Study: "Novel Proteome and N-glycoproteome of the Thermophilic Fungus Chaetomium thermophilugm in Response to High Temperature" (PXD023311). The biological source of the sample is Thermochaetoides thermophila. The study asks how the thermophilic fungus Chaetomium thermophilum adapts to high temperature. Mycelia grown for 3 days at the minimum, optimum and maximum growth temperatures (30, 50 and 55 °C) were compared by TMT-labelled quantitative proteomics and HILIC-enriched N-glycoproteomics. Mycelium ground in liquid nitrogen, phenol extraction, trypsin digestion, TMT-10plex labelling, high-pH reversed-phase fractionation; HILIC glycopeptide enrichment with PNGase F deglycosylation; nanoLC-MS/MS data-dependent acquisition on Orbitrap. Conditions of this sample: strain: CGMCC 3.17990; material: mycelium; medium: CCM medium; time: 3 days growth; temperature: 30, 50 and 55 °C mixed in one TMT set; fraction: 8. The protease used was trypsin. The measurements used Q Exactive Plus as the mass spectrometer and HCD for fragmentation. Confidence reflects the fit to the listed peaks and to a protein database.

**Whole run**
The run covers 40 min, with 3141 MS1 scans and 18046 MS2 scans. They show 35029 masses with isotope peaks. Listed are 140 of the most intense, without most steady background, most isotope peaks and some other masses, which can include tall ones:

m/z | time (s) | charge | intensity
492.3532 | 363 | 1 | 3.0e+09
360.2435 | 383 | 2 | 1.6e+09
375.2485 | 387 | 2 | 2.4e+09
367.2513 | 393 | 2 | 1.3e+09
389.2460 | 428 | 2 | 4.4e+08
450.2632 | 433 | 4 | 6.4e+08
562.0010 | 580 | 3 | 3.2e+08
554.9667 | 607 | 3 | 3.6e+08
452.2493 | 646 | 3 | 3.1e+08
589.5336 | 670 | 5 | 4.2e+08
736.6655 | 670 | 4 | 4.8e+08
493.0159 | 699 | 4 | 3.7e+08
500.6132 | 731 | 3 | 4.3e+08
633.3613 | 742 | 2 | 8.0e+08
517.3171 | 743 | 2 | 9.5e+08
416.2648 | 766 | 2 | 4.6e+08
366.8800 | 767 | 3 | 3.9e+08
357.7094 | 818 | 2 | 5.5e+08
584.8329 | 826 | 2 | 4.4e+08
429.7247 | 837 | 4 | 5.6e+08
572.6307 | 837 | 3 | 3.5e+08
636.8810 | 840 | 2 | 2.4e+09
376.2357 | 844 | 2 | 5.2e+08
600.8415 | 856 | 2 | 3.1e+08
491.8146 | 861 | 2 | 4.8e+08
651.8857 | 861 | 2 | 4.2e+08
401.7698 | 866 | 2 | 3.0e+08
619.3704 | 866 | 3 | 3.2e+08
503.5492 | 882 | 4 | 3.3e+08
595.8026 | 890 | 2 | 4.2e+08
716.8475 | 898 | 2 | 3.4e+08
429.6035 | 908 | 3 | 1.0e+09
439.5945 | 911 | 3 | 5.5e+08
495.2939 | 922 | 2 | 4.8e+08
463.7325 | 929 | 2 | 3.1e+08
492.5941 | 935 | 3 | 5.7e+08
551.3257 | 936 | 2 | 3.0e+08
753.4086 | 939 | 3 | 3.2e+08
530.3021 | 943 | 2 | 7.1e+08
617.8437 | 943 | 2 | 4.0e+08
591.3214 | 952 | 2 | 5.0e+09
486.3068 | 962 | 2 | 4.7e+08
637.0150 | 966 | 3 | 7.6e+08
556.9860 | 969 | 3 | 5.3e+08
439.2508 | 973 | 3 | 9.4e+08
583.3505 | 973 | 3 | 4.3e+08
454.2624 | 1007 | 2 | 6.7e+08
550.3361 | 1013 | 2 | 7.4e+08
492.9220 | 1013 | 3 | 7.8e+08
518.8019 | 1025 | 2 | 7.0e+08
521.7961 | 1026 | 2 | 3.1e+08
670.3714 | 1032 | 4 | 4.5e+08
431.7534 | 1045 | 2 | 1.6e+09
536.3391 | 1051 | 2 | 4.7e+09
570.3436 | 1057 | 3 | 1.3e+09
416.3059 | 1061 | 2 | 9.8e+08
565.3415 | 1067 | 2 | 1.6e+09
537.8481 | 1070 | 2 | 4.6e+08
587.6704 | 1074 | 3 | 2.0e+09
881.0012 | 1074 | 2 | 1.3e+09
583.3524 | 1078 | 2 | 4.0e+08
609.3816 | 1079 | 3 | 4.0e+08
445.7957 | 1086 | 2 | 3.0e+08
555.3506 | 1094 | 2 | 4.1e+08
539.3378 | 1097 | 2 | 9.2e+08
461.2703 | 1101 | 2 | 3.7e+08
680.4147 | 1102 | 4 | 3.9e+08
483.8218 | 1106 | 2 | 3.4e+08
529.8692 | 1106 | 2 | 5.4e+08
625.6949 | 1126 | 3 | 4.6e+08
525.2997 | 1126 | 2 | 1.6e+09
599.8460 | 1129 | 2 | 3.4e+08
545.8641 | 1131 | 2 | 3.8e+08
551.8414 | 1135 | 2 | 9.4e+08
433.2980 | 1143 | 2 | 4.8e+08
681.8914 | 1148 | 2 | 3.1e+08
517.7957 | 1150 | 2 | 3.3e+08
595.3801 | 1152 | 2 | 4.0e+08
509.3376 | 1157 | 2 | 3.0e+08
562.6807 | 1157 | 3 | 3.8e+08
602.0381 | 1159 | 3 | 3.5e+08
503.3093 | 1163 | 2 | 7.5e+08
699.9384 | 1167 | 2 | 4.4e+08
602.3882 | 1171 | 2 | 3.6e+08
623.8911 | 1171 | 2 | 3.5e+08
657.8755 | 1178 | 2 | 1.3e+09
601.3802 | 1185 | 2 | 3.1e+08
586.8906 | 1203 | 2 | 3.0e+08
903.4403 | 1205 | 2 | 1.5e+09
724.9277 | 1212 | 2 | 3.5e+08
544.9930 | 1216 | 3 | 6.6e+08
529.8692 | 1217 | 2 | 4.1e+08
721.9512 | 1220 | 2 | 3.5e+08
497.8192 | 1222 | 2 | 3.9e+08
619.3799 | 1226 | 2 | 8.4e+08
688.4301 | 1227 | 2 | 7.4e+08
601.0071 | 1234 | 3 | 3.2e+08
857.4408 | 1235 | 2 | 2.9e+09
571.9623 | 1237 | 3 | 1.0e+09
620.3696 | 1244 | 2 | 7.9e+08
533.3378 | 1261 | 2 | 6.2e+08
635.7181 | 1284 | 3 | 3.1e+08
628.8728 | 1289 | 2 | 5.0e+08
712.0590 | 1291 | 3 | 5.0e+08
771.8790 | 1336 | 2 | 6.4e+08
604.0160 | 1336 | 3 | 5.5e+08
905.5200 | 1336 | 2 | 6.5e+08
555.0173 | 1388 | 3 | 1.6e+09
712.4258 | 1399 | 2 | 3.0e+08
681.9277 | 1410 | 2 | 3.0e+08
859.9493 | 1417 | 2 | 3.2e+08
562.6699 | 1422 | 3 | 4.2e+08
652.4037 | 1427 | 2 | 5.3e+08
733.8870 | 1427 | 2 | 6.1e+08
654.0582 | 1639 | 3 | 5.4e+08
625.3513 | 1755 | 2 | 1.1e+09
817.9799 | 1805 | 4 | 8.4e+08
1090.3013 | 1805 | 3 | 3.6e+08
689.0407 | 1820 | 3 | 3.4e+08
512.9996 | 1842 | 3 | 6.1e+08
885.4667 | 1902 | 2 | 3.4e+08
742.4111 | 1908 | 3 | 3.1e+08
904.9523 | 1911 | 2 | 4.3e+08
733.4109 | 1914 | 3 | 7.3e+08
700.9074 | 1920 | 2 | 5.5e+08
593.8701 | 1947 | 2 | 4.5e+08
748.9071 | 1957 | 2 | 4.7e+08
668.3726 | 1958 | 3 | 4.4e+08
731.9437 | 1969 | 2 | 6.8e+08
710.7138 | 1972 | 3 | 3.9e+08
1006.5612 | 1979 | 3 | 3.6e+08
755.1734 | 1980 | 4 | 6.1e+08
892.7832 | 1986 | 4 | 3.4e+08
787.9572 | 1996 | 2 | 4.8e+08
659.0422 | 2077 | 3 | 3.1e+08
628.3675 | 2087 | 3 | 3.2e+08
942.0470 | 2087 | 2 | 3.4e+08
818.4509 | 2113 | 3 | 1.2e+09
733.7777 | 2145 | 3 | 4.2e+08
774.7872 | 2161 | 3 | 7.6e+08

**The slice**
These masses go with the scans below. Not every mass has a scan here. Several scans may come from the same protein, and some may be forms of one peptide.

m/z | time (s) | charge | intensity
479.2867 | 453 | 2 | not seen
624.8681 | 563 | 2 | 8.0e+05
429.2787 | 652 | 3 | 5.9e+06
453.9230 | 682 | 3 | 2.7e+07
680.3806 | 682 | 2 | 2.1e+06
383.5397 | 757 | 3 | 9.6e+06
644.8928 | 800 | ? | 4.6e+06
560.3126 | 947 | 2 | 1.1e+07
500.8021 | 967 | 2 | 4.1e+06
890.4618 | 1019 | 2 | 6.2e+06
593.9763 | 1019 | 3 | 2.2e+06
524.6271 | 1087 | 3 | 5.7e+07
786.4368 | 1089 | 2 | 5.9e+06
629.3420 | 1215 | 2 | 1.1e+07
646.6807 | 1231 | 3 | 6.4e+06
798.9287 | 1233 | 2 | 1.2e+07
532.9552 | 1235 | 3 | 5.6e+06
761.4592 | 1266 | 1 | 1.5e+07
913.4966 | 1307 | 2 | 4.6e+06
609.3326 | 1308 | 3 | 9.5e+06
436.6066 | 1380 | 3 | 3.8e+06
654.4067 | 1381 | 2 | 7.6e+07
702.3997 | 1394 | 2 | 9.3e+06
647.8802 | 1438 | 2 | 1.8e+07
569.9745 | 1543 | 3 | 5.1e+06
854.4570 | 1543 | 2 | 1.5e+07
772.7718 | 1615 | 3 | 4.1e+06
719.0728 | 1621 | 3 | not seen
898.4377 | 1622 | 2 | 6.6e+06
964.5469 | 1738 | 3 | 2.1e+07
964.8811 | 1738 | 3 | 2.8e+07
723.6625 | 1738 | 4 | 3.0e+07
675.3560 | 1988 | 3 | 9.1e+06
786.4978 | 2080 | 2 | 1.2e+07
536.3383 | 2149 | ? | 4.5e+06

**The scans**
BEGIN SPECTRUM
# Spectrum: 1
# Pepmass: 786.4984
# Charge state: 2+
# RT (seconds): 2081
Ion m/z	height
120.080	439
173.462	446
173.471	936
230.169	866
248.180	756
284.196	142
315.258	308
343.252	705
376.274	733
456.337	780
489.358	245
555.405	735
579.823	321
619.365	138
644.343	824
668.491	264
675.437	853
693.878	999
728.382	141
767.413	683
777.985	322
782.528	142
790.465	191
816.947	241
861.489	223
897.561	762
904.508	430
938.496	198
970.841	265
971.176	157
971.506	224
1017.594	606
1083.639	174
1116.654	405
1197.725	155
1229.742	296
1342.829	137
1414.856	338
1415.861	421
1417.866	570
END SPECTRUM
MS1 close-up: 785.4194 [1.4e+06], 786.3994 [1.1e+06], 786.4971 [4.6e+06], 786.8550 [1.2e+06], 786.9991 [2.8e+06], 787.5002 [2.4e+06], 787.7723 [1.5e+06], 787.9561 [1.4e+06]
Explained peaks:
mz,ion
376.274,y1
489.358,y2
675.437,y3
790.465,y4
904.508,y5
1017.594,y6
1116.654,y7
1229.742,y8
343.252,b1
456.337,b2
555.405,b3
668.491,b4
782.528,b5
897.561,b6
1083.639,b7
315.258,a1
777.985,p-17^2
230.169,tag ion
Possible sequences:
1. (+229.16)-LLVINDWLK(+229.16) - 99%
Source protein: NADH:ubiquinone reductase (non-electrogenic) (CTHT_0027180, G0S6X2, Chaetomium thermophilum)

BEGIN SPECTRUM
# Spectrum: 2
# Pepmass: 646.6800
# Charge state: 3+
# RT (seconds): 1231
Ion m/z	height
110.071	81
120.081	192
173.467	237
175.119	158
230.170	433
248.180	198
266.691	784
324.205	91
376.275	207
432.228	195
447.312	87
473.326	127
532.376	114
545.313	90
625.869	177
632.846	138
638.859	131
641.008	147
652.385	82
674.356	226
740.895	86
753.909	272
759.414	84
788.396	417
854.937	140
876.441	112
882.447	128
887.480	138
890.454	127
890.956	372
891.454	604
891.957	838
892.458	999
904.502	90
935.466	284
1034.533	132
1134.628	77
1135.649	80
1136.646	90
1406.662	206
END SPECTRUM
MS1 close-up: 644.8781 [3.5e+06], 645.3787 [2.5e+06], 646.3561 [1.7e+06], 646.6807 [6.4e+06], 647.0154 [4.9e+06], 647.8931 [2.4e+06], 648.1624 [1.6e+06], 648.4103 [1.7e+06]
Explained peaks:
mz,ion
175.119,y1
532.376,y2
266.691,y2^2
324.205,y3^2
904.502,y5
632.846,y8^2
753.909,y10^2
432.228,b2
545.313,b3
674.356,b4
788.396,b5
935.466,b6
1034.533,b7
1406.662,b10
759.414,y4-17
887.480,y5-17
641.008,p-17^3
120.081,immonium F
230.170,tag ion
Possible sequences:
1. (+229.16)-SDLENFVQEDK(+229.16)R - 99%
Source protein: Genetic interactor of prohibitins 3, mitochondrial (CTHT_0008650, G0S041, Chaetomium thermophilum)

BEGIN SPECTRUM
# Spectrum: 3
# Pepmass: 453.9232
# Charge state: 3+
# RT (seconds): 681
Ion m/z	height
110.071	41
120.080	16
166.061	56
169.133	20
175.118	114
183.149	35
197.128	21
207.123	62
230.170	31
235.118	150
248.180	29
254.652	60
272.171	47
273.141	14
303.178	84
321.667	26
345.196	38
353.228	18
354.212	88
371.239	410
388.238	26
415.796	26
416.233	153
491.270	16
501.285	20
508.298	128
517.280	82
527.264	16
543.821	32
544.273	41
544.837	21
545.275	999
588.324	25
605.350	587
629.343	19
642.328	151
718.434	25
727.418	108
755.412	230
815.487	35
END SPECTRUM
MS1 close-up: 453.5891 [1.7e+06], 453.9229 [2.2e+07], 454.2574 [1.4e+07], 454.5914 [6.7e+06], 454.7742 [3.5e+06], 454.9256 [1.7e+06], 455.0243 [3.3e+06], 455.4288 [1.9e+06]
Explained peaks:
mz,ion
175.118,y1
371.239,y3
508.298,y4
254.652,y4^2
605.350,y5
303.178,y5^2
718.434,y6
815.487,y7
345.196,b1
416.233,b2
545.275,b3
642.328,b4
755.412,b5
353.228,y3-18
354.212,y3-17
491.270,y4-17
588.324,y5-17
527.264,b3-18
388.238,a2
517.280,a3
727.418,a5
169.133,int(PV-28)
197.128,int(PV)
207.123,int(PH-28)
235.118,int(PH)
110.071,immonium H
230.170,tag ion
Possible sequences:
1. (+229.16)-DAEPLPHPVR - 99%
Source protein: Uncharacterized protein (CTHT_0070380, G0SHK7, Chaetomium thermophilum)

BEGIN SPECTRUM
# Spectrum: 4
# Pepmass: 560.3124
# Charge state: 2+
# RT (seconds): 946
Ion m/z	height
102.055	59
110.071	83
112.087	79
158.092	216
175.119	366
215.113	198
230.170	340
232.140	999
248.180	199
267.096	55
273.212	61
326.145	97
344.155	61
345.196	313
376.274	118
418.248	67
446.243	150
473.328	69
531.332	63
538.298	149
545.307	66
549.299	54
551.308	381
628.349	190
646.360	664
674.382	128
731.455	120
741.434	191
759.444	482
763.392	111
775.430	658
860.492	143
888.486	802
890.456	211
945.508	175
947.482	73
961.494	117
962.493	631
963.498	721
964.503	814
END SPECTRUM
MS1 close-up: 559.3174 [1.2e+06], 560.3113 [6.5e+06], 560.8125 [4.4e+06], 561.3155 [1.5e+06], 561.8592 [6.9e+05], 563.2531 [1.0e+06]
Explained peaks:
mz,ion
175.119,y1
232.140,y2
674.382,y6
775.430,y7
345.196,b1
446.243,b2
646.360,b4
759.444,b5
888.486,b6
945.508,b7
158.092,y1-17
215.113,y2-17
344.155,y3-17
628.349,b4-18
741.434,b5-18
418.248,a2
531.332,a3
860.492,a6
551.308,p-18^2
102.055,immonium E
112.087,immonium R-17
230.170,tag ion
Possible sequences:
1. (+229.16)-DTLSLEGR - 99%
Source protein: non-specific serine/threonine protein kinase (CTHT_0054760, G0SBT9, Chaetomium thermophilum)

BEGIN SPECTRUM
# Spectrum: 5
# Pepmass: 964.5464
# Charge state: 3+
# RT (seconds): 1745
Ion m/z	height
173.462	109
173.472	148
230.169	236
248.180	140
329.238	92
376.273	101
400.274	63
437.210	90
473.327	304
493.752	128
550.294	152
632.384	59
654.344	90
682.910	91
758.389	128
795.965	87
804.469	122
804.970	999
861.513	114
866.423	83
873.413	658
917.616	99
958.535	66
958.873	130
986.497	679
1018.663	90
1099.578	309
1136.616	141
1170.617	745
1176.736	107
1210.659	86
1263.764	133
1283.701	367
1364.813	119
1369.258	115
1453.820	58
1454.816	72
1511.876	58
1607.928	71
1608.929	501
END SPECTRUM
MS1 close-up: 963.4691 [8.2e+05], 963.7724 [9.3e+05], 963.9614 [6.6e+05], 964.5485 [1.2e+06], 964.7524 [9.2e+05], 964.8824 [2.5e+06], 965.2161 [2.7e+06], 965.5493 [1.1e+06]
Explained peaks:
mz,ion
376.273,y1
473.327,y2
917.616,y4
1018.663,y5
1176.736,y7
1263.764,y8
632.384,y8^2
1364.813,y9
682.910,y9^2
1511.876,y10
1608.929,y11
804.970,y11^2
861.513,y12^2
329.238,b1
400.274,b2
758.389,b5
873.413,b6
986.497,b7
1099.578,b8
1170.617,b9
1283.701,b10
795.965,y11-18^2
958.535,p-18^3
958.873,p-17^3
230.169,tag ion
Possible sequences:
1. (+229.16)-VANEDDLLAIPFTSGTTSK(+229.16)PK(+229.16) - 99%
Source protein: Uncharacterized protein (CTHT_0070380, G0SHK7, Chaetomium thermophilum)

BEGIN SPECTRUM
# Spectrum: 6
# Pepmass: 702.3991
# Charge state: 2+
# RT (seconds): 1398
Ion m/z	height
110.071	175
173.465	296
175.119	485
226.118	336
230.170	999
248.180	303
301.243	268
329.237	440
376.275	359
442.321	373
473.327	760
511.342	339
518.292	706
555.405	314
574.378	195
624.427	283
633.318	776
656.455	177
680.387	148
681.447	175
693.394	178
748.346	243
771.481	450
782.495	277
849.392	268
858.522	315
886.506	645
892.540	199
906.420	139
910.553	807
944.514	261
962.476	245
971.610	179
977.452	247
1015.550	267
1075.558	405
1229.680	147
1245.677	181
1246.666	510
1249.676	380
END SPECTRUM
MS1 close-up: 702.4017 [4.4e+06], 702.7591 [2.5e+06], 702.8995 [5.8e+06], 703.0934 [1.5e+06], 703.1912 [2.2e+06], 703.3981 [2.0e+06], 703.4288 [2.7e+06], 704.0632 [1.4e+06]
Explained peaks:
mz,ion
175.119,y1
518.292,y4
633.318,y5
748.346,y6
849.392,y7
962.476,y8
1075.558,y9
329.237,b1
442.321,b2
555.405,b3
656.455,b4
771.481,b5
886.506,b6
1229.680,b9
301.243,a1
693.394,p-18^2
230.170,tag ion
Possible sequences:
1. (+229.16)-VLLTN(+0.98)DLTER - 99%
Source protein: Putative NGG1 interacting factor (CTHT_0016940, G0S2E4, Chaetomium thermophilum)

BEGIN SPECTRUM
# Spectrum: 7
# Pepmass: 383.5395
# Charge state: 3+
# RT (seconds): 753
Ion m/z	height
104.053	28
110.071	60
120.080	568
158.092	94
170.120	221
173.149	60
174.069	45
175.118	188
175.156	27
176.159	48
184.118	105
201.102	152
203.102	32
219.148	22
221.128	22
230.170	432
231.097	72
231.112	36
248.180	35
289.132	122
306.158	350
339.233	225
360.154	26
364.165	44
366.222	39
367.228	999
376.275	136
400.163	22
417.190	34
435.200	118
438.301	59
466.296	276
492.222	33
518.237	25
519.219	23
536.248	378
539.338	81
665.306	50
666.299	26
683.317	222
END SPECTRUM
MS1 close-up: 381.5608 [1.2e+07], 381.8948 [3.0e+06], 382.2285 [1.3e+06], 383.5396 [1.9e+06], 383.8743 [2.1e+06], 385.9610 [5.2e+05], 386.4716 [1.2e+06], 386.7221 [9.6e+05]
Explained peaks:
mz,ion
175.118,y1
306.158,y2
435.200,y3
536.248,y4
683.317,y5
367.228,b1
184.118,b1^2
466.296,b2
158.092,y1-17
289.132,y2-17
417.190,y3-18
518.237,y4-18
519.219,y4-17
665.306,y5-18
339.233,a1
438.301,a2
203.102,int(TE-28)
231.097,int(TE)
104.053,immonium M
110.071,immonium H
120.080,immonium F
230.170,tag ion
Possible sequences:
1. (+229.16)-HVFTEMR - 99%
Source protein: Pre-mRNA-processing factor 39 (CTHT_0054140, G0SBM8, Chaetomium thermophilum)

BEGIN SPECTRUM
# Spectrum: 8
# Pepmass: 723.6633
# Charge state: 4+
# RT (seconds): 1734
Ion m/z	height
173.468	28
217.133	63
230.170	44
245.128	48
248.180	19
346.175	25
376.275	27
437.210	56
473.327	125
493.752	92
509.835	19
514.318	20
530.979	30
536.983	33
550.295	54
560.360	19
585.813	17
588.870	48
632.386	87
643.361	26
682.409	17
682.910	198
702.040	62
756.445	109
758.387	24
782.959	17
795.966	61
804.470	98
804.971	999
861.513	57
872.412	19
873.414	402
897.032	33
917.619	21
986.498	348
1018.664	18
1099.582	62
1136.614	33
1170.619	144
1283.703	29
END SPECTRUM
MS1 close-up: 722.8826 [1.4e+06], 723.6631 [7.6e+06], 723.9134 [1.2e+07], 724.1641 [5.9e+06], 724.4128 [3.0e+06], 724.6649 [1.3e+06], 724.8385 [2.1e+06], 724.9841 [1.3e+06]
Same neutral mass as scan 5, in a different charge state and at about the same time. Shared peaks include scan 5's y1, y2, y4, y5, y8^2, y9^2, y11^2 and y12^2.
Explained peaks:
mz,ion
376.275,y1
473.327,y2
917.619,y4
1018.664,y5
509.835,y5^2
560.360,y6^2
588.870,y7^2
632.386,y8^2
682.910,y9^2
756.445,y10^2
804.971,y11^2
536.983,y11^3
861.513,y12^2
897.032,y13^2
514.318,b3
643.361,b4
758.387,b5
873.414,b6
986.498,b7
1099.582,b8
1170.619,b9
1283.703,b10
795.966,y11-18^2
217.133,int(PF-28)
245.128,int(PF)
346.175,int(PFT)
230.170,tag ion
Possible sequences:
1. (+229.16)-VANEDDLLAIPFTSGTTSK(+229.16)PK(+229.16) - 99%
Source protein: Uncharacterized protein (CTHT_0070380, G0SHK7, Chaetomium thermophilum)

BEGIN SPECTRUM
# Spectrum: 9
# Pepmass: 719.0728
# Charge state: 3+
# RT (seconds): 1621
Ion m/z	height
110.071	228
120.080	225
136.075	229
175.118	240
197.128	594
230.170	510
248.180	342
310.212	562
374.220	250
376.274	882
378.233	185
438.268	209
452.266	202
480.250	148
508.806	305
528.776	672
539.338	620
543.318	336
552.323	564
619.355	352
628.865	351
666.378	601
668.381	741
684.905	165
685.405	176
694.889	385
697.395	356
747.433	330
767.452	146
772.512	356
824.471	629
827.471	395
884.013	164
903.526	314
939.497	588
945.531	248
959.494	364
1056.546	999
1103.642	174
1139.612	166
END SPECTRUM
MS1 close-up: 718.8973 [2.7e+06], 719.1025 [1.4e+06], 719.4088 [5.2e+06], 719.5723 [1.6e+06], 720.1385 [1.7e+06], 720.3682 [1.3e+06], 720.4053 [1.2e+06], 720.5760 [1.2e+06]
Explained peaks:
mz,ion
376.274,y1
539.338,y2
668.381,y3
767.452,y4
824.471,y5
939.497,y6
1139.612,y8
747.433,b4
374.220,b4^2
903.526,b6
452.266,b6^2
508.806,b7^2
1103.642,b8
552.323,b8^2
666.378,b10^2
694.889,b11^2
543.318,b8-18^2
120.080,immonium F
136.075,immonium Y
230.170,tag ion
Possible sequences:
1. (+229.16)-RVFDGVISIDGVEYK(+229.16) - 99%
Source protein: 2-isopropylmalate synthase (CTHT_0012270, G0S142, Chaetomium thermophilum)

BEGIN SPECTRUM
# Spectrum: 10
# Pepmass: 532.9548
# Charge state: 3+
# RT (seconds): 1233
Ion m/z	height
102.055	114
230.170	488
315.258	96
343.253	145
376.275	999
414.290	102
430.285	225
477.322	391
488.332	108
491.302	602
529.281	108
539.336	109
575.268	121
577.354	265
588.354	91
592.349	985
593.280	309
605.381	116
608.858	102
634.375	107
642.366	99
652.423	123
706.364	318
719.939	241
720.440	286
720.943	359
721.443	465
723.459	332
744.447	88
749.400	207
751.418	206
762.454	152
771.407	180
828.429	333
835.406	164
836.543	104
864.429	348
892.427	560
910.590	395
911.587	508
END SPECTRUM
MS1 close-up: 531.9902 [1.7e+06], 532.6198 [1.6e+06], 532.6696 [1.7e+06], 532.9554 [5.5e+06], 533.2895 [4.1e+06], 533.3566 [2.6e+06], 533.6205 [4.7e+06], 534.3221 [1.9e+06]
Explained peaks:
mz,ion
376.275,y1
491.302,y2
592.349,y3
762.454,y5
593.280,b3
706.364,b4
835.406,b5
892.427,b6
744.447,y5-18
529.281,b3-64
575.268,b3-18
642.366,b4-64
771.407,b5-64
828.429,b6-64
102.055,immonium E
230.170,tag ion
Possible sequences:
1. (+229.16)-M(+15.99)ESLEGLTDK(+229.16) - 99%
Source protein: NADH dehydrogenase-like protein (CTHT_0014320, G0S1P3, Chaetomium thermophilum)
Further peaks fit a co-eluting peptide: (+229.16)-SIFGDDEQTK(+229.16) (3+, m/z 533.29): b2 430.285, y2 477.322, b3 577.354, y3 605.381, b4 634.375, b5 749.400, b6 864.429

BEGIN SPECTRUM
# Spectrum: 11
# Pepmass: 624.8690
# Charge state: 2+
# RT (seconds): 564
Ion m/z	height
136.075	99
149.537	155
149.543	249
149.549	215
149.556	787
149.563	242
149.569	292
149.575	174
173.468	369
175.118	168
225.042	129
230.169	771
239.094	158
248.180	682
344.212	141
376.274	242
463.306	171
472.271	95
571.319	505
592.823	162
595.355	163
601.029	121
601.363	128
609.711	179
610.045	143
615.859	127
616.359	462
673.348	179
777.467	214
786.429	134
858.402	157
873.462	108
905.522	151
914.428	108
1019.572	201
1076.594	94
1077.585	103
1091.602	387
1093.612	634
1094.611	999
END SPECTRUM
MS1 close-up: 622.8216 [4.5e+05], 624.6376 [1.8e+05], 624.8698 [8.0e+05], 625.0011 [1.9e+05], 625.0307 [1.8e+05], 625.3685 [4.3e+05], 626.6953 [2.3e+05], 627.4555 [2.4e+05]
Explained peaks:
mz,ion
376.274,y1
463.306,y2
777.467,y5
905.522,y6
344.212,b1
472.271,b2
673.348,b4
786.429,b5
873.462,b6
615.859,p-18^2
616.359,p-17^2
230.169,tag ion
Possible sequences:
1. (+229.16)-NQSNISK(+229.16) - 99%
Source protein: Uncharacterized protein (CTHT_0070380, G0SHK7, Chaetomium thermophilum)

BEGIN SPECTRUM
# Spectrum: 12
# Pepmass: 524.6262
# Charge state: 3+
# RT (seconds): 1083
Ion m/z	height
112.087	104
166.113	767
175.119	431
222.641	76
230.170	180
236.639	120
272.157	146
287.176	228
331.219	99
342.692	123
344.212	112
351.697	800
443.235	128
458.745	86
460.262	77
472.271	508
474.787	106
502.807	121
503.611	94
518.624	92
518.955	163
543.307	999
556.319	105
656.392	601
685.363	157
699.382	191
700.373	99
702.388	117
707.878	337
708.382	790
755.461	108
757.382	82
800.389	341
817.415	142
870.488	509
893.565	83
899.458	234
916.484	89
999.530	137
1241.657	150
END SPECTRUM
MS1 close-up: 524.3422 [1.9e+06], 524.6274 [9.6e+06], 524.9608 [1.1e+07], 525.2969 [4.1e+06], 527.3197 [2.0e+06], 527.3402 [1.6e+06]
Explained peaks:
mz,ion
175.119,y1
331.219,y2
166.113,y2^2
460.262,y3
287.176,y4^2
702.388,y5
351.697,y5^2
817.415,y6
916.484,y7
458.745,y7^2
344.212,b1
472.271,b2
543.307,b3
656.392,b4
755.461,b5
870.488,b6
999.530,b7
1241.657,b9
699.382,b10^2
443.235,y3-17
556.319,y4-17
685.363,y5-17
342.692,y5-18^2
800.389,y6-17
899.458,y7-17
518.624,p-18^3
518.955,p-17^3
112.087,immonium R-17
230.170,tag ion
Possible sequences:
1. (+229.16)-NQAIVDEIERR - 99%
Source protein: ATP synthase subunit d, mitochondrial (CTHT_0014470, G0S1Q8, Chaetomium thermophilum)

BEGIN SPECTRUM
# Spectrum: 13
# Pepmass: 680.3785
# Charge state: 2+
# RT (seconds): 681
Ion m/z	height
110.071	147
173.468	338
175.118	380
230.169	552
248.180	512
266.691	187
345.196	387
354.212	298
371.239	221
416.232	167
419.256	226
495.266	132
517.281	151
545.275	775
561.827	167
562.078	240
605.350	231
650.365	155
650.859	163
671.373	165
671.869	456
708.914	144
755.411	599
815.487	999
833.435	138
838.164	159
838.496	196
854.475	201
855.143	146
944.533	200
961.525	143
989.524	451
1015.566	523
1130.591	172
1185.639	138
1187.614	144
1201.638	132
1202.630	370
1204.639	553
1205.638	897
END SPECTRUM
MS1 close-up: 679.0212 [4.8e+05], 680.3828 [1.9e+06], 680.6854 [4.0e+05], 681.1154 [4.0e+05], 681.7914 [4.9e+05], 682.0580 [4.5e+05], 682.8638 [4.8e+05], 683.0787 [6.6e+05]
Same neutral mass as scan 3, at another charge and at about the same time. The peaks in common include scan 3's b1, b2, b3, b5, y1, y3, y5 and y7.
Explained peaks:
mz,ion
175.118,y1
371.239,y3
605.350,y5
815.487,y7
944.533,y8
1015.566,y9
345.196,b1
416.232,b2
545.275,b3
755.411,b5
989.524,b7
495.266,b7^2
1185.639,b9
354.212,y3-17
517.281,a3
961.525,a7
671.373,p-18^2
671.869,p-17^2
110.071,immonium H
230.169,tag ion
Possible sequences:
1. (+229.16)-DAEPLPHPVR - 99%
Source protein: Uncharacterized protein (CTHT_0070380, G0SHK7, Chaetomium thermophilum)

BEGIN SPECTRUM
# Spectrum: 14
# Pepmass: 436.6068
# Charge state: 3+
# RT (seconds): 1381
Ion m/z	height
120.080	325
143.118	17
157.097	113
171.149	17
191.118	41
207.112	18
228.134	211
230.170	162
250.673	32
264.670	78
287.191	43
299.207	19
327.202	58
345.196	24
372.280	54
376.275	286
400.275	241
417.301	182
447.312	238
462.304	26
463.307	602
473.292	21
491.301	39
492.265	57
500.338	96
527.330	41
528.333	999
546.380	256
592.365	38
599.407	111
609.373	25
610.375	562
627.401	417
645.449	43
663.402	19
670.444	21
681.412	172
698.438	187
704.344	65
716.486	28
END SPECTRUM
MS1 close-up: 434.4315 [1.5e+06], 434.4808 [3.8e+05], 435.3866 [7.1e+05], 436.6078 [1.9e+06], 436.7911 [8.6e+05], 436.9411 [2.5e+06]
Explained peaks:
mz,ion
376.275,y1
463.307,y2
610.375,y3
681.412,y4
287.191,b1
400.275,b2
528.333,b3
627.401,b4
698.438,b5
592.365,y3-18
663.402,y4-18
372.280,a2
500.338,a3
599.407,a4
670.444,a5
228.134,int(QV)
120.080,immonium F
230.170,tag ion
Possible sequences:
1. (+229.16)-GLQVAFSK(+229.16) - 99%
Source protein: 2-isopropylmalate synthase (CTHT_0012270, G0S142, Chaetomium thermophilum)

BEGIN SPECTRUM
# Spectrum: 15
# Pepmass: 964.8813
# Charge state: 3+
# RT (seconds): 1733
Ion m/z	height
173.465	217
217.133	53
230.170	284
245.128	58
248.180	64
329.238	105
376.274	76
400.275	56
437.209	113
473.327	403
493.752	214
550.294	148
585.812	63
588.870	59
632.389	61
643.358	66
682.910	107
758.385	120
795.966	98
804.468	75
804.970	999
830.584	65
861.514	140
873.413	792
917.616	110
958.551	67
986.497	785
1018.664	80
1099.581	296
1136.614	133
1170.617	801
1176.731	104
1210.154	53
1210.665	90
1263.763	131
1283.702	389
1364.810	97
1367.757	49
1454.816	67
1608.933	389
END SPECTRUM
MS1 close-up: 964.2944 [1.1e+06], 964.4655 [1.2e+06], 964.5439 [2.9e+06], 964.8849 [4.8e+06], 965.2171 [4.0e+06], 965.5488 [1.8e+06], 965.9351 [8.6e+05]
Explained peaks:
mz,ion
376.274,y1
473.327,y2
830.584,y3
917.616,y4
1018.664,y5
1176.731,y7
588.870,y7^2
1263.763,y8
632.389,y8^2
1364.810,y9
682.910,y9^2
1608.933,y11
804.970,y11^2
861.514,y12^2
329.238,b1
400.275,b2
643.358,b4
758.385,b5
873.413,b6
986.497,b7
1099.581,b8
1170.617,b9
1283.702,b10
1210.154,b19^2
795.966,y11-18^2
958.551,p-18^3
217.133,int(PF-28)
245.128,int(PF)
230.170,tag ion
1210.665,b19^2 M+1
Possible sequences:
1. (+229.16)-VANEDDLLAIPFTSGTTSK(+229.16)PK(+229.16) picked at isotope +1 - 99%
Source protein: Uncharacterized protein (CTHT_0070380, G0SHK7, Chaetomium thermophilum)

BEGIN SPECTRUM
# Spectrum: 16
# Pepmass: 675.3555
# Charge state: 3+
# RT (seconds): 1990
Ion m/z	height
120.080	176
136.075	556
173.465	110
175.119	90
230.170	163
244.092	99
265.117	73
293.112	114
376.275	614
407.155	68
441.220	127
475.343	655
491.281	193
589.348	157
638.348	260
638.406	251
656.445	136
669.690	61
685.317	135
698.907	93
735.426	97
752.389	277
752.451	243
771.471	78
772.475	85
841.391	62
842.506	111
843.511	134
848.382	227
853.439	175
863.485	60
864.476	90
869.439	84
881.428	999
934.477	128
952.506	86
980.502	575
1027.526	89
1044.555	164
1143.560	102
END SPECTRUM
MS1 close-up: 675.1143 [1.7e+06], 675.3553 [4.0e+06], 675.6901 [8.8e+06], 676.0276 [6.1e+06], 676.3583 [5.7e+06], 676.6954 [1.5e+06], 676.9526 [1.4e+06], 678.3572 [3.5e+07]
Explained peaks:
mz,ion
376.275,y1
475.343,y2
638.406,y3
752.451,y4
1044.555,y6
491.281,b2
638.348,b3
752.389,b4
881.428,b5
980.502,b6
1143.560,b7
735.426,y4-17
863.485,y5-18
1027.526,y6-17
853.439,a5
952.506,a6
244.092,int(NE)
265.117,int(YE-28)
293.112,int(YE)
407.155,int(YEN)
120.080,immonium F
136.075,immonium Y
230.170,tag ion
Possible sequences:
1. (+229.16)-NFFNEVYENYVK(+229.16) - 99%
Source protein: Uncharacterized protein (CTHT_0022640, G0S4F6, Chaetomium thermophilum)

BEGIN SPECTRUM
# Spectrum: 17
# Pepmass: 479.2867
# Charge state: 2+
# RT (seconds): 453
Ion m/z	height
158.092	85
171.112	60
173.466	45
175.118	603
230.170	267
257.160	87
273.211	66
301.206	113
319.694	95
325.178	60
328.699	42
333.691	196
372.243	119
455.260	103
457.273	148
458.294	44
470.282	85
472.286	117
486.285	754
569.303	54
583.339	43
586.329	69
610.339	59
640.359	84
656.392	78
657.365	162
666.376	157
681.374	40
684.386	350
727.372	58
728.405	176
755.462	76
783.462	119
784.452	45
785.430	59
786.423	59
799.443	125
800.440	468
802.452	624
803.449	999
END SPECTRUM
Explained peaks:
mz,ion
175.118,y1
472.286,y4
586.329,y5
657.365,y6
301.206,b1
372.243,b2
486.285,b3
583.339,b4
684.386,b5
158.092,y1-17
257.160,y2-17
455.260,y4-17
569.303,y5-17
666.376,b5-18
273.211,a1
458.294,a3
656.392,a5
470.282,p-18^2
230.170,tag ion
Possible sequences:
1. (+229.16)-AANPTVR - 99%
Source protein: Uncharacterized protein (CTHT_0070380, G0SHK7, Chaetomium thermophilum)

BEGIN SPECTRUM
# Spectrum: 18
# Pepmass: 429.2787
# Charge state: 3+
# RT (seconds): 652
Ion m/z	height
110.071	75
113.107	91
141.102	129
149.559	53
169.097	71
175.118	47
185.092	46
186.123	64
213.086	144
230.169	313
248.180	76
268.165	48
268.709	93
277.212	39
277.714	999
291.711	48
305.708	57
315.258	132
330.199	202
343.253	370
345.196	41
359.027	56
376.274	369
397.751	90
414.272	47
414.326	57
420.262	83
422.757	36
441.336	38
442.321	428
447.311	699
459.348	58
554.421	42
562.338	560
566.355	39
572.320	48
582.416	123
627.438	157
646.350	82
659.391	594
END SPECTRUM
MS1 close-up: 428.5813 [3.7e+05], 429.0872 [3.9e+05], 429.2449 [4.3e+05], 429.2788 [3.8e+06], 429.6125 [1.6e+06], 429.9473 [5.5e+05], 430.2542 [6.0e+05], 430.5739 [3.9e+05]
Explained peaks:
mz,ion
376.274,y1
447.311,y2
422.757,y6^2
343.253,b1
442.321,b2
315.258,a1
414.326,a2
230.169,tag ion
Possible sequences:
1. (+229.16)-LVTPAQAK(+229.16) - 55%
Source protein: Amine oxidase (CTHT_0044710, G0S964, Chaetomium thermophilum), if the peptide is right

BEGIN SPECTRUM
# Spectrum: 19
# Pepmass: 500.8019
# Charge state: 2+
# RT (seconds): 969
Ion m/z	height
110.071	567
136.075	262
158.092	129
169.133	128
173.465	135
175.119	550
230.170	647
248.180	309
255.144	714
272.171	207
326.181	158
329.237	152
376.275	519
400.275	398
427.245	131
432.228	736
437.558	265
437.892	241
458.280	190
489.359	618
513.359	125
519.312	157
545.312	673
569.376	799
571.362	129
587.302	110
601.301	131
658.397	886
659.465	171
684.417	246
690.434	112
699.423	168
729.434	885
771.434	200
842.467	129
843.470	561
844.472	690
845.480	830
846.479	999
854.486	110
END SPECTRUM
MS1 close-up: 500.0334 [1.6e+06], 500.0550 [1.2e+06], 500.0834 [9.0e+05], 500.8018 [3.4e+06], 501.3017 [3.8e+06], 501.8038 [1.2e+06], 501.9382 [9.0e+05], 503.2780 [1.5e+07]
Explained peaks:
mz,ion
175.119,y1
272.171,y2
569.376,y5
432.228,b2
545.312,b3
658.397,b4
729.434,b5
158.092,y1-17
255.144,y2-17
326.181,y3-17
230.170,tag ion
Possible sequences:
1. (+229.16)-SDLLAPR - 99%
Source protein: Genetic interactor of prohibitins 3, mitochondrial (CTHT_0008650, G0S041, Chaetomium thermophilum)

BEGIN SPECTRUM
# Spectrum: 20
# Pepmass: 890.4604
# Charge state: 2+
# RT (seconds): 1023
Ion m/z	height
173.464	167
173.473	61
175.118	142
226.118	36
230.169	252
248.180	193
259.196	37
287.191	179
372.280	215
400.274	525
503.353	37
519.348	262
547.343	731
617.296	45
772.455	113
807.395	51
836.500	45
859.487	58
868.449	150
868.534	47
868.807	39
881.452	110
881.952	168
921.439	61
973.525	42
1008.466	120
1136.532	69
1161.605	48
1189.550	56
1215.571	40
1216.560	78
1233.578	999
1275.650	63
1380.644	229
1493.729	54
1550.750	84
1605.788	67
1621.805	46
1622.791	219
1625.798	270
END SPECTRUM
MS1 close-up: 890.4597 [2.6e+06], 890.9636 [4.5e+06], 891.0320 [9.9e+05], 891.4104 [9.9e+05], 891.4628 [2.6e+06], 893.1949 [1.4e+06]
Explained peaks:
mz,ion
175.118,y1
807.395,y7
921.439,y8
1008.466,y9
1136.532,y10
1233.578,y11
617.296,y11^2
1380.644,y12
1493.729,y13
287.191,b1
400.274,b2
547.343,b3
772.455,b5
859.487,b6
973.525,b7
1161.605,b9
1275.650,b10
1605.788,b13
1215.571,y11-18
1216.560,y11-17
259.196,a1
372.280,a2
519.348,a3
881.452,p-18^2
881.952,p-17^2
226.118,int(PQ)
230.169,tag ion
Possible sequences:
1. (+229.16)-GLFPQSNTSNQTTR - 99%
Source protein: Uncharacterized protein (CTHT_0052210, G0SDL5, Chaetomium thermophilum)

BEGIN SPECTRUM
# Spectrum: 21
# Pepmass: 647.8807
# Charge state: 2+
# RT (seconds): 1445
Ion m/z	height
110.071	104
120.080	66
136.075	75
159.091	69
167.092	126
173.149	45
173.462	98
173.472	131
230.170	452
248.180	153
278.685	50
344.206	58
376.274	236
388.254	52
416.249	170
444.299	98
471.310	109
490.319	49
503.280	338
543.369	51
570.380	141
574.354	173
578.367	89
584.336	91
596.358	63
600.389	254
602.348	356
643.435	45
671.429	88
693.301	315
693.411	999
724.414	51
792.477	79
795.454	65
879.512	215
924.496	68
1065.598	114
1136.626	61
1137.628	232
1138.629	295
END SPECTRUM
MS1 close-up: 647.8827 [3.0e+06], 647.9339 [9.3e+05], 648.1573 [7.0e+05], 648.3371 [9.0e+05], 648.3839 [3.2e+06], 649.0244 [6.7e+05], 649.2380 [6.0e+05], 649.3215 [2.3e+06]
Explained peaks:
mz,ion
376.274,y1
596.358,y3
693.411,y4
792.477,y5
879.512,y6
416.249,b1
503.280,b2
602.348,b3
584.336,b3-18
388.254,a1
574.354,a3
136.075,immonium Y
159.091,immonium W
230.170,tag ion
Possible sequences:
1. (+229.16)-WSVPGYK(+229.16) - 99%
Source protein: ATP synthase subunit d, mitochondrial (CTHT_0014470, G0S1Q8, Chaetomium thermophilum)

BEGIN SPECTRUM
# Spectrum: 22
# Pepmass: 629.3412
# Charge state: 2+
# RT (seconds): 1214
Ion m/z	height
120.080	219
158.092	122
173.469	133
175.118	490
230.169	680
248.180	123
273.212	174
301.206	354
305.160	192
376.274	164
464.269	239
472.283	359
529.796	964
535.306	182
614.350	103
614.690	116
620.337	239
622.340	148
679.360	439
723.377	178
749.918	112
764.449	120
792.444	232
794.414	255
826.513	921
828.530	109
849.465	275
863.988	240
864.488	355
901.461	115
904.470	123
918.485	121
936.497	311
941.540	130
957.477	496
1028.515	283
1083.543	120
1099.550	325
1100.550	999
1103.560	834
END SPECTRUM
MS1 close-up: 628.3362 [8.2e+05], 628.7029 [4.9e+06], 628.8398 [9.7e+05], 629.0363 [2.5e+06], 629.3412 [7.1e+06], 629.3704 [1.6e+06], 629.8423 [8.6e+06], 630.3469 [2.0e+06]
Explained peaks:
mz,ion
175.118,y1
723.377,y7
794.414,y8
957.477,y9
301.206,b1
464.269,b2
535.306,b3
622.340,b4
679.360,b5
792.444,b6
849.465,b7
936.497,b8
158.092,y1-17
305.160,y2-17
918.485,b8-18
273.212,a1
764.449,a6
620.337,p-18^2
120.080,immonium F
230.169,tag ion
Possible sequences:
1. (+229.16)-AYASGLGSFR - 99%
Source protein: Putative NGG1 interacting factor (CTHT_0016940, G0S2E4, Chaetomium thermophilum)

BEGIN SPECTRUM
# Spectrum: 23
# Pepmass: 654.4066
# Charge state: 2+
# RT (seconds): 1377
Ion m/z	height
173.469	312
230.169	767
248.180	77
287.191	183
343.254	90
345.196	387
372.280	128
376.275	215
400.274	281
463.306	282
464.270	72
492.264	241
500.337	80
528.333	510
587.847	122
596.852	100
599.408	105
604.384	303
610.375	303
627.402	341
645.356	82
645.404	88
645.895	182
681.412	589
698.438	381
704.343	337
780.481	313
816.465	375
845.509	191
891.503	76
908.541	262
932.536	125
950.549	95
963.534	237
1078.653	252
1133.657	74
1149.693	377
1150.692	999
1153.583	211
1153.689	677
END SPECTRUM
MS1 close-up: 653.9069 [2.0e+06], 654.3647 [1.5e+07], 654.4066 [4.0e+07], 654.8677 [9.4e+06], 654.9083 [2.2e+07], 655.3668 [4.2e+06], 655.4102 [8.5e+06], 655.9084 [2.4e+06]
The same neutral mass as scan 14, at another charge and at about the same time. The peaks in common include scan 14's b2, b3, b4, b5, y1, y2, y3 and y4.
Explained peaks:
mz,ion
376.275,y1
463.306,y2
610.375,y3
681.412,y4
780.481,y5
908.541,y6
287.191,b1
400.274,b2
528.333,b3
627.402,b4
698.438,b5
845.509,b6
932.536,b7
891.503,y6-17
372.280,a2
500.337,a3
599.408,a4
645.404,p-18^2
645.895,p-17^2
230.169,tag ion
Possible sequences:
1. (+229.16)-GLQVAFSK(+229.16) - 99%
Source protein: 2-isopropylmalate synthase (CTHT_0012270, G0S142, Chaetomium thermophilum)

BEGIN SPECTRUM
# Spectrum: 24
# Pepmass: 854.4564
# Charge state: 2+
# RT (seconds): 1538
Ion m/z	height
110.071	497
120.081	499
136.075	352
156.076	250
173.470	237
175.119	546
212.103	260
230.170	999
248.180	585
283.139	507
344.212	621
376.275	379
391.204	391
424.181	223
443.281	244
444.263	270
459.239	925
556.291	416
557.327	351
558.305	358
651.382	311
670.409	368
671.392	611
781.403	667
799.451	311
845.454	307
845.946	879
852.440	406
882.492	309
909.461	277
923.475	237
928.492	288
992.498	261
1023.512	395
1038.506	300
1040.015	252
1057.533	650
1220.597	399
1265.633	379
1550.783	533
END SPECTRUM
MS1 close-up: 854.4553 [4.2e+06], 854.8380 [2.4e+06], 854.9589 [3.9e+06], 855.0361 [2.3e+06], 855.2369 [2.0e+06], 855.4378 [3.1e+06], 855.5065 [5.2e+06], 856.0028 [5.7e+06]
Explained peaks:
mz,ion
175.119,y1
651.382,y5
909.461,y7
1038.506,y8
1265.633,y10
344.212,b1
443.281,b2
557.327,b3
670.409,b4
799.451,b5
928.492,b6
1057.533,b7
1220.597,b8
845.454,p-18^2
845.946,p-17^2
136.075,immonium Y
230.170,tag ion
Possible sequences:
1. (+229.16)-NVNIEEEYILSR - 99%
Source protein: 2,5-diamino-6-ribosylamino-4(3H)-pyrimidinone 5'-phosphate reductase (CTHT_0033310, G0S5K8, Chaetomium thermophilum)

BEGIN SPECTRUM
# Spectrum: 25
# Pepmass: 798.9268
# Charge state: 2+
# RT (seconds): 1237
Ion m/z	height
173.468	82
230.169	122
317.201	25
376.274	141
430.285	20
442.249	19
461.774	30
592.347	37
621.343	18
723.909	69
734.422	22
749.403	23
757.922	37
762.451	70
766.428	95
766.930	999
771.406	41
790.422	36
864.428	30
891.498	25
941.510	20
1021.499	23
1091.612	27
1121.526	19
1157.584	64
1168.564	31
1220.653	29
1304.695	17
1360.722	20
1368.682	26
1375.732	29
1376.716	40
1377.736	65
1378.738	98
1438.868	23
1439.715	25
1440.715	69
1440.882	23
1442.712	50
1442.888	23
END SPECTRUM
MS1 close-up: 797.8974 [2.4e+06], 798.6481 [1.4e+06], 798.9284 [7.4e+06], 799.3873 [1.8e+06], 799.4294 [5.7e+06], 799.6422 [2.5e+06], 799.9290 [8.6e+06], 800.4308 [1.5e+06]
The same neutral mass as scan 10, at another charge and at about the same time. Recurring here: that scan's y1, y3 and y5.
Explained peaks:
mz,ion
376.274,y1
592.347,y3
762.451,y5
891.498,y6
1091.612,y8
1220.653,y9
442.249,b2-64
771.406,b5-64
941.510,b7-64
1157.584,b9-64
766.930,p-64^2
790.422,p-17^2
230.169,tag ion
Possible sequences:
1. (+229.16)-M(+15.99)ESLEGLTDK(+229.16) - 90%
Source protein: NADH dehydrogenase-like protein (CTHT_0014320, G0S1P3, Chaetomium thermophilum)
Further peaks fit a co-eluting peptide: (+229.16)-SIFGDDEQTK(+229.16) (2+, m/z 799.43): b2 430.285, y4 734.422, b5 749.403, b6 864.428, y7 1021.499, b8 1121.526, y8 1168.564

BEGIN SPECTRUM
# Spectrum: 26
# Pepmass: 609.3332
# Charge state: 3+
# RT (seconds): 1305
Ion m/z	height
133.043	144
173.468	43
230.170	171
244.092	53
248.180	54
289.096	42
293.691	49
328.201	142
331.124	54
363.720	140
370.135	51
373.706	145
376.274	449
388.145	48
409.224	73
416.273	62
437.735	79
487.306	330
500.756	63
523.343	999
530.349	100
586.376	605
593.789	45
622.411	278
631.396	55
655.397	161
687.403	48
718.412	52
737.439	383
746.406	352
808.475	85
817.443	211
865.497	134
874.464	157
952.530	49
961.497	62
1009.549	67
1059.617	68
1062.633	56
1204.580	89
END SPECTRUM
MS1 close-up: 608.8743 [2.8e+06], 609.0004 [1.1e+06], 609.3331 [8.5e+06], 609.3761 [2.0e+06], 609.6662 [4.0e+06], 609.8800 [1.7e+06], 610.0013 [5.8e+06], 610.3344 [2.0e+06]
Explained peaks:
mz,ion
376.274,y1
523.343,y2
622.411,y3
737.439,y4
808.475,y5
865.497,y6
952.530,y7
1009.549,y8
416.273,b2
487.306,b3
586.376,b4
746.406,b5
817.443,b6
874.464,b7
961.497,b8
1204.580,b11
718.412,a5
244.092,int(GAD)
289.096,int(C(+57.02)AG)
331.124,int(SGAD)
133.043,immonium C(cam)
230.170,tag ion
Possible sequences:
1. (+229.16)-SVAVC(+57.02)AGSGADVFK(+229.16) - 99%
Source protein: Putative NGG1 interacting factor (CTHT_0016940, G0S2E4, Chaetomium thermophilum)

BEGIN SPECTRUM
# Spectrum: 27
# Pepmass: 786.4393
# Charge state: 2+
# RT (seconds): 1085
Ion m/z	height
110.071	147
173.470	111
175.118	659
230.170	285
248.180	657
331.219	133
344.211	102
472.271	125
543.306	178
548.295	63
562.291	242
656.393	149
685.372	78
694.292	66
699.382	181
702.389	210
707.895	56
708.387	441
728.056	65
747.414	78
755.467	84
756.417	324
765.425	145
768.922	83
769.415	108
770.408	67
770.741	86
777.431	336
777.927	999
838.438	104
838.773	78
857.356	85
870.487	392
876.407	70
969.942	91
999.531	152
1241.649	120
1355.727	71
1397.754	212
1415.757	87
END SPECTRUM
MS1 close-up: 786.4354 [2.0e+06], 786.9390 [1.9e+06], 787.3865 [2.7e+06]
The same neutral mass as scan 12, in a different charge state and at about the same time. The peaks in common include scan 12's b5, b6, b7, b9, b10^2, y1, y2 and y5.
Explained peaks:
mz,ion
175.118,y1
331.219,y2
702.389,y5
344.211,b1
472.271,b2
543.306,b3
656.393,b4
755.467,b5
870.487,b6
999.531,b7
1241.649,b9
1397.754,b10
699.382,b10^2
777.431,p-18^2
777.927,p-17^2
230.170,tag ion
Possible sequences:
1. (+229.16)-NQAIVDEIERR - 99%
Source protein: ATP synthase subunit d, mitochondrial (CTHT_0014470, G0S1Q8, Chaetomium thermophilum)

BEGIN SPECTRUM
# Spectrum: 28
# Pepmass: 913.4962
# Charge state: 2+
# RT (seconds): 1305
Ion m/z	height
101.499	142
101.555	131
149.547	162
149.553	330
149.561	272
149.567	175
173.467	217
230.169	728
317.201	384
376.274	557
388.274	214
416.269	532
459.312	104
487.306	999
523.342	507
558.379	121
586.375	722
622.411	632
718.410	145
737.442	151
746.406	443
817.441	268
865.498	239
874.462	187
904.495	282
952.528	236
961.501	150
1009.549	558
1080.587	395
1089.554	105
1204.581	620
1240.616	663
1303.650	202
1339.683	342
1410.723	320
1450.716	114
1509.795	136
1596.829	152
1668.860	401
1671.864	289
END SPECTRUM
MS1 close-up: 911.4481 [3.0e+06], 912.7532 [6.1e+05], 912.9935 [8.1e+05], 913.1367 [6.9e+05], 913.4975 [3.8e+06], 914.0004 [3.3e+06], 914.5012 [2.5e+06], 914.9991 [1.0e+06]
Same neutral mass as scan 26, at another charge and at about the same time. The peaks in common include scan 26's b11, y1, y2, y3, y4, y6, y7 and y8.
Explained peaks:
mz,ion
376.274,y1
523.342,y2
622.411,y3
737.442,y4
865.498,y6
952.528,y7
1009.549,y8
1080.587,y9
1240.616,y10
1339.683,y11
1410.723,y12
1509.795,y13
317.201,b1
416.269,b2
487.306,b3
586.375,b4
746.406,b5
817.441,b6
874.462,b7
961.501,b8
1089.554,b10
1204.581,b11
1303.650,b12
1450.716,b13
388.274,a2
459.312,a3
558.379,a4
718.410,a5
904.495,p-18^2
230.169,tag ion
Possible sequences:
1. (+229.16)-SVAVC(+57.02)AGSGADVFK(+229.16) - 99%
Source protein: Putative NGG1 interacting factor (CTHT_0016940, G0S2E4, Chaetomium thermophilum)

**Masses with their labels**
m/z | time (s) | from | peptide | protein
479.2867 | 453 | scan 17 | (+229.16)-AANPTVR | Uncharacterized protein (G0SHK7)
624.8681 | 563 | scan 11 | (+229.16)-NQSNISK(+229.16) | Uncharacterized protein (G0SHK7)
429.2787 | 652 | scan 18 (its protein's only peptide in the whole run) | (+229.16)-LVTPAQAK(+229.16) (uncertain) | Amine oxidase (G0S964), if the peptide is right (rests on one peptide)
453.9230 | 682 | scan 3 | (+229.16)-DAEPLPHPVR | Uncharacterized protein (G0SHK7)
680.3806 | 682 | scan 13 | (+229.16)-DAEPLPHPVR | Uncharacterized protein (G0SHK7)
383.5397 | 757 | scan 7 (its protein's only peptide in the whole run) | (+229.16)-HVFTEMR | Pre-mRNA-processing factor 39 (G0SBM8) (rests on one peptide)
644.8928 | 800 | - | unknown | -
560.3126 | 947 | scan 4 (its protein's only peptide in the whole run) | (+229.16)-DTLSLEGR | non-specific serine/threonine protein kinase (G0SBT9) (rests on one peptide)
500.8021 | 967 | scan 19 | (+229.16)-SDLLAPR | Genetic interactor of prohibitins 3, mitochondrial (G0S041)
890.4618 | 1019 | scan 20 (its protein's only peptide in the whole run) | (+229.16)-GLFPQSNTSNQTTR | Uncharacterized protein (G0SDL5) (rests on one peptide)
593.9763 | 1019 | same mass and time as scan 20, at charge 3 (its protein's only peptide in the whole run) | (+229.16)-GLFPQSNTSNQTTR | Uncharacterized protein (G0SDL5) (rests on one peptide)
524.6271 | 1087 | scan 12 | (+229.16)-NQAIVDEIERR | ATP synthase subunit d, mitochondrial (G0S1Q8)
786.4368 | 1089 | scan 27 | (+229.16)-NQAIVDEIERR | ATP synthase subunit d, mitochondrial (G0S1Q8)
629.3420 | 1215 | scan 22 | (+229.16)-AYASGLGSFR | Putative NGG1 interacting factor (G0S2E4)
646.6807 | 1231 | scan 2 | (+229.16)-SDLENFVQEDK(+229.16)R | Genetic interactor of prohibitins 3, mitochondrial (G0S041)
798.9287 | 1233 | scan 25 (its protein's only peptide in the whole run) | (+229.16)-M(+15.99)ESLEGLTDK(+229.16) | NADH dehydrogenase-like protein (G0S1P3) (rests on one peptide)
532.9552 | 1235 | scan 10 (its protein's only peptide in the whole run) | (+229.16)-M(+15.99)ESLEGLTDK(+229.16) | NADH dehydrogenase-like protein (G0S1P3) (rests on one peptide)
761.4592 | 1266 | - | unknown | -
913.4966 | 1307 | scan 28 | (+229.16)-SVAVC(+57.02)AGSGADVFK(+229.16) | Putative NGG1 interacting factor (G0S2E4)
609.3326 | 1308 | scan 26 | (+229.16)-SVAVC(+57.02)AGSGADVFK(+229.16) | Putative NGG1 interacting factor (G0S2E4)
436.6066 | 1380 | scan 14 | (+229.16)-GLQVAFSK(+229.16) | 2-isopropylmalate synthase (G0S142)
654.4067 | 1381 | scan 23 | (+229.16)-GLQVAFSK(+229.16) | 2-isopropylmalate synthase (G0S142)
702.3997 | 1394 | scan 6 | (+229.16)-VLLTN(+0.98)DLTER | Putative NGG1 interacting factor (G0S2E4)
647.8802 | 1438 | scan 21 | (+229.16)-WSVPGYK(+229.16) | ATP synthase subunit d, mitochondrial (G0S1Q8)
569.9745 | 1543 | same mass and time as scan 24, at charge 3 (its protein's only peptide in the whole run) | (+229.16)-NVNIEEEYILSR | 2,5-diamino-6-ribosylamino-4(3H)-pyrimidinone 5'-phosphate reductase (G0S5K8) (rests on one peptide)
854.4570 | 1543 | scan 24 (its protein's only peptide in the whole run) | (+229.16)-NVNIEEEYILSR | 2,5-diamino-6-ribosylamino-4(3H)-pyrimidinone 5'-phosphate reductase (G0S5K8) (rests on one peptide)
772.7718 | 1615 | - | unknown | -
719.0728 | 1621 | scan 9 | (+229.16)-RVFDGVISIDGVEYK(+229.16) | 2-isopropylmalate synthase (G0S142)
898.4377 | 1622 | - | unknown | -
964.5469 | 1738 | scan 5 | (+229.16)-VANEDDLLAIPFTSGTTSK(+229.16)PK(+229.16) | Uncharacterized protein (G0SHK7)
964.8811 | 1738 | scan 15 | (+229.16)-VANEDDLLAIPFTSGTTSK(+229.16)PK(+229.16) picked at isotope +1 | Uncharacterized protein (G0SHK7)
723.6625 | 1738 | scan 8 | (+229.16)-VANEDDLLAIPFTSGTTSK(+229.16)PK(+229.16) | Uncharacterized protein (G0SHK7)
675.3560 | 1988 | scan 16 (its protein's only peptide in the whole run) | (+229.16)-NFFNEVYENYVK(+229.16) | Uncharacterized protein (G0S4F6) (rests on one peptide)
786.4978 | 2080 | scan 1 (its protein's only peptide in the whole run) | (+229.16)-LLVINDWLK(+229.16) | NADH:ubiquinone reductase (non-electrogenic) (G0S6X2) (rests on one peptide)
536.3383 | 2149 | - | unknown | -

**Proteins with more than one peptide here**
- Scans 2 and 19: 2 peptides of Genetic interactor of prohibitins 3, mitochondrial (CTHT_0008650, G0S041, Chaetomium thermophilum). These scans cover residues 266-272 and 459-470 of its 781 residues.
- Scans 3, 5, 8, 11, 13, 15 and 17: 4 peptides of Uncharacterized protein (CTHT_0070380, G0SHK7, Chaetomium thermophilum). These scans cover residues 151-157, 202-222, 316-325 and 535-541 of its 582 residues.
- Scans 6, 22, 26 and 28: 3 peptides of Putative NGG1 interacting factor (CTHT_0016940, G0S2E4, Chaetomium thermophilum). These scans cover residues 51-60, 176-185 and 205-218 of its 295 residues.
- Scans 9, 14 and 23: 2 peptides of 2-isopropylmalate synthase (CTHT_0012270, G0S142, Chaetomium thermophilum). These scans cover residues 412-419 and 484-498 of its 614 residues.
- Scans 12, 21 and 27: 2 peptides of ATP synthase subunit d, mitochondrial (CTHT_0014470, G0S1Q8, Chaetomium thermophilum). These scans cover residues 64-74 and 158-164 of its 173 residues.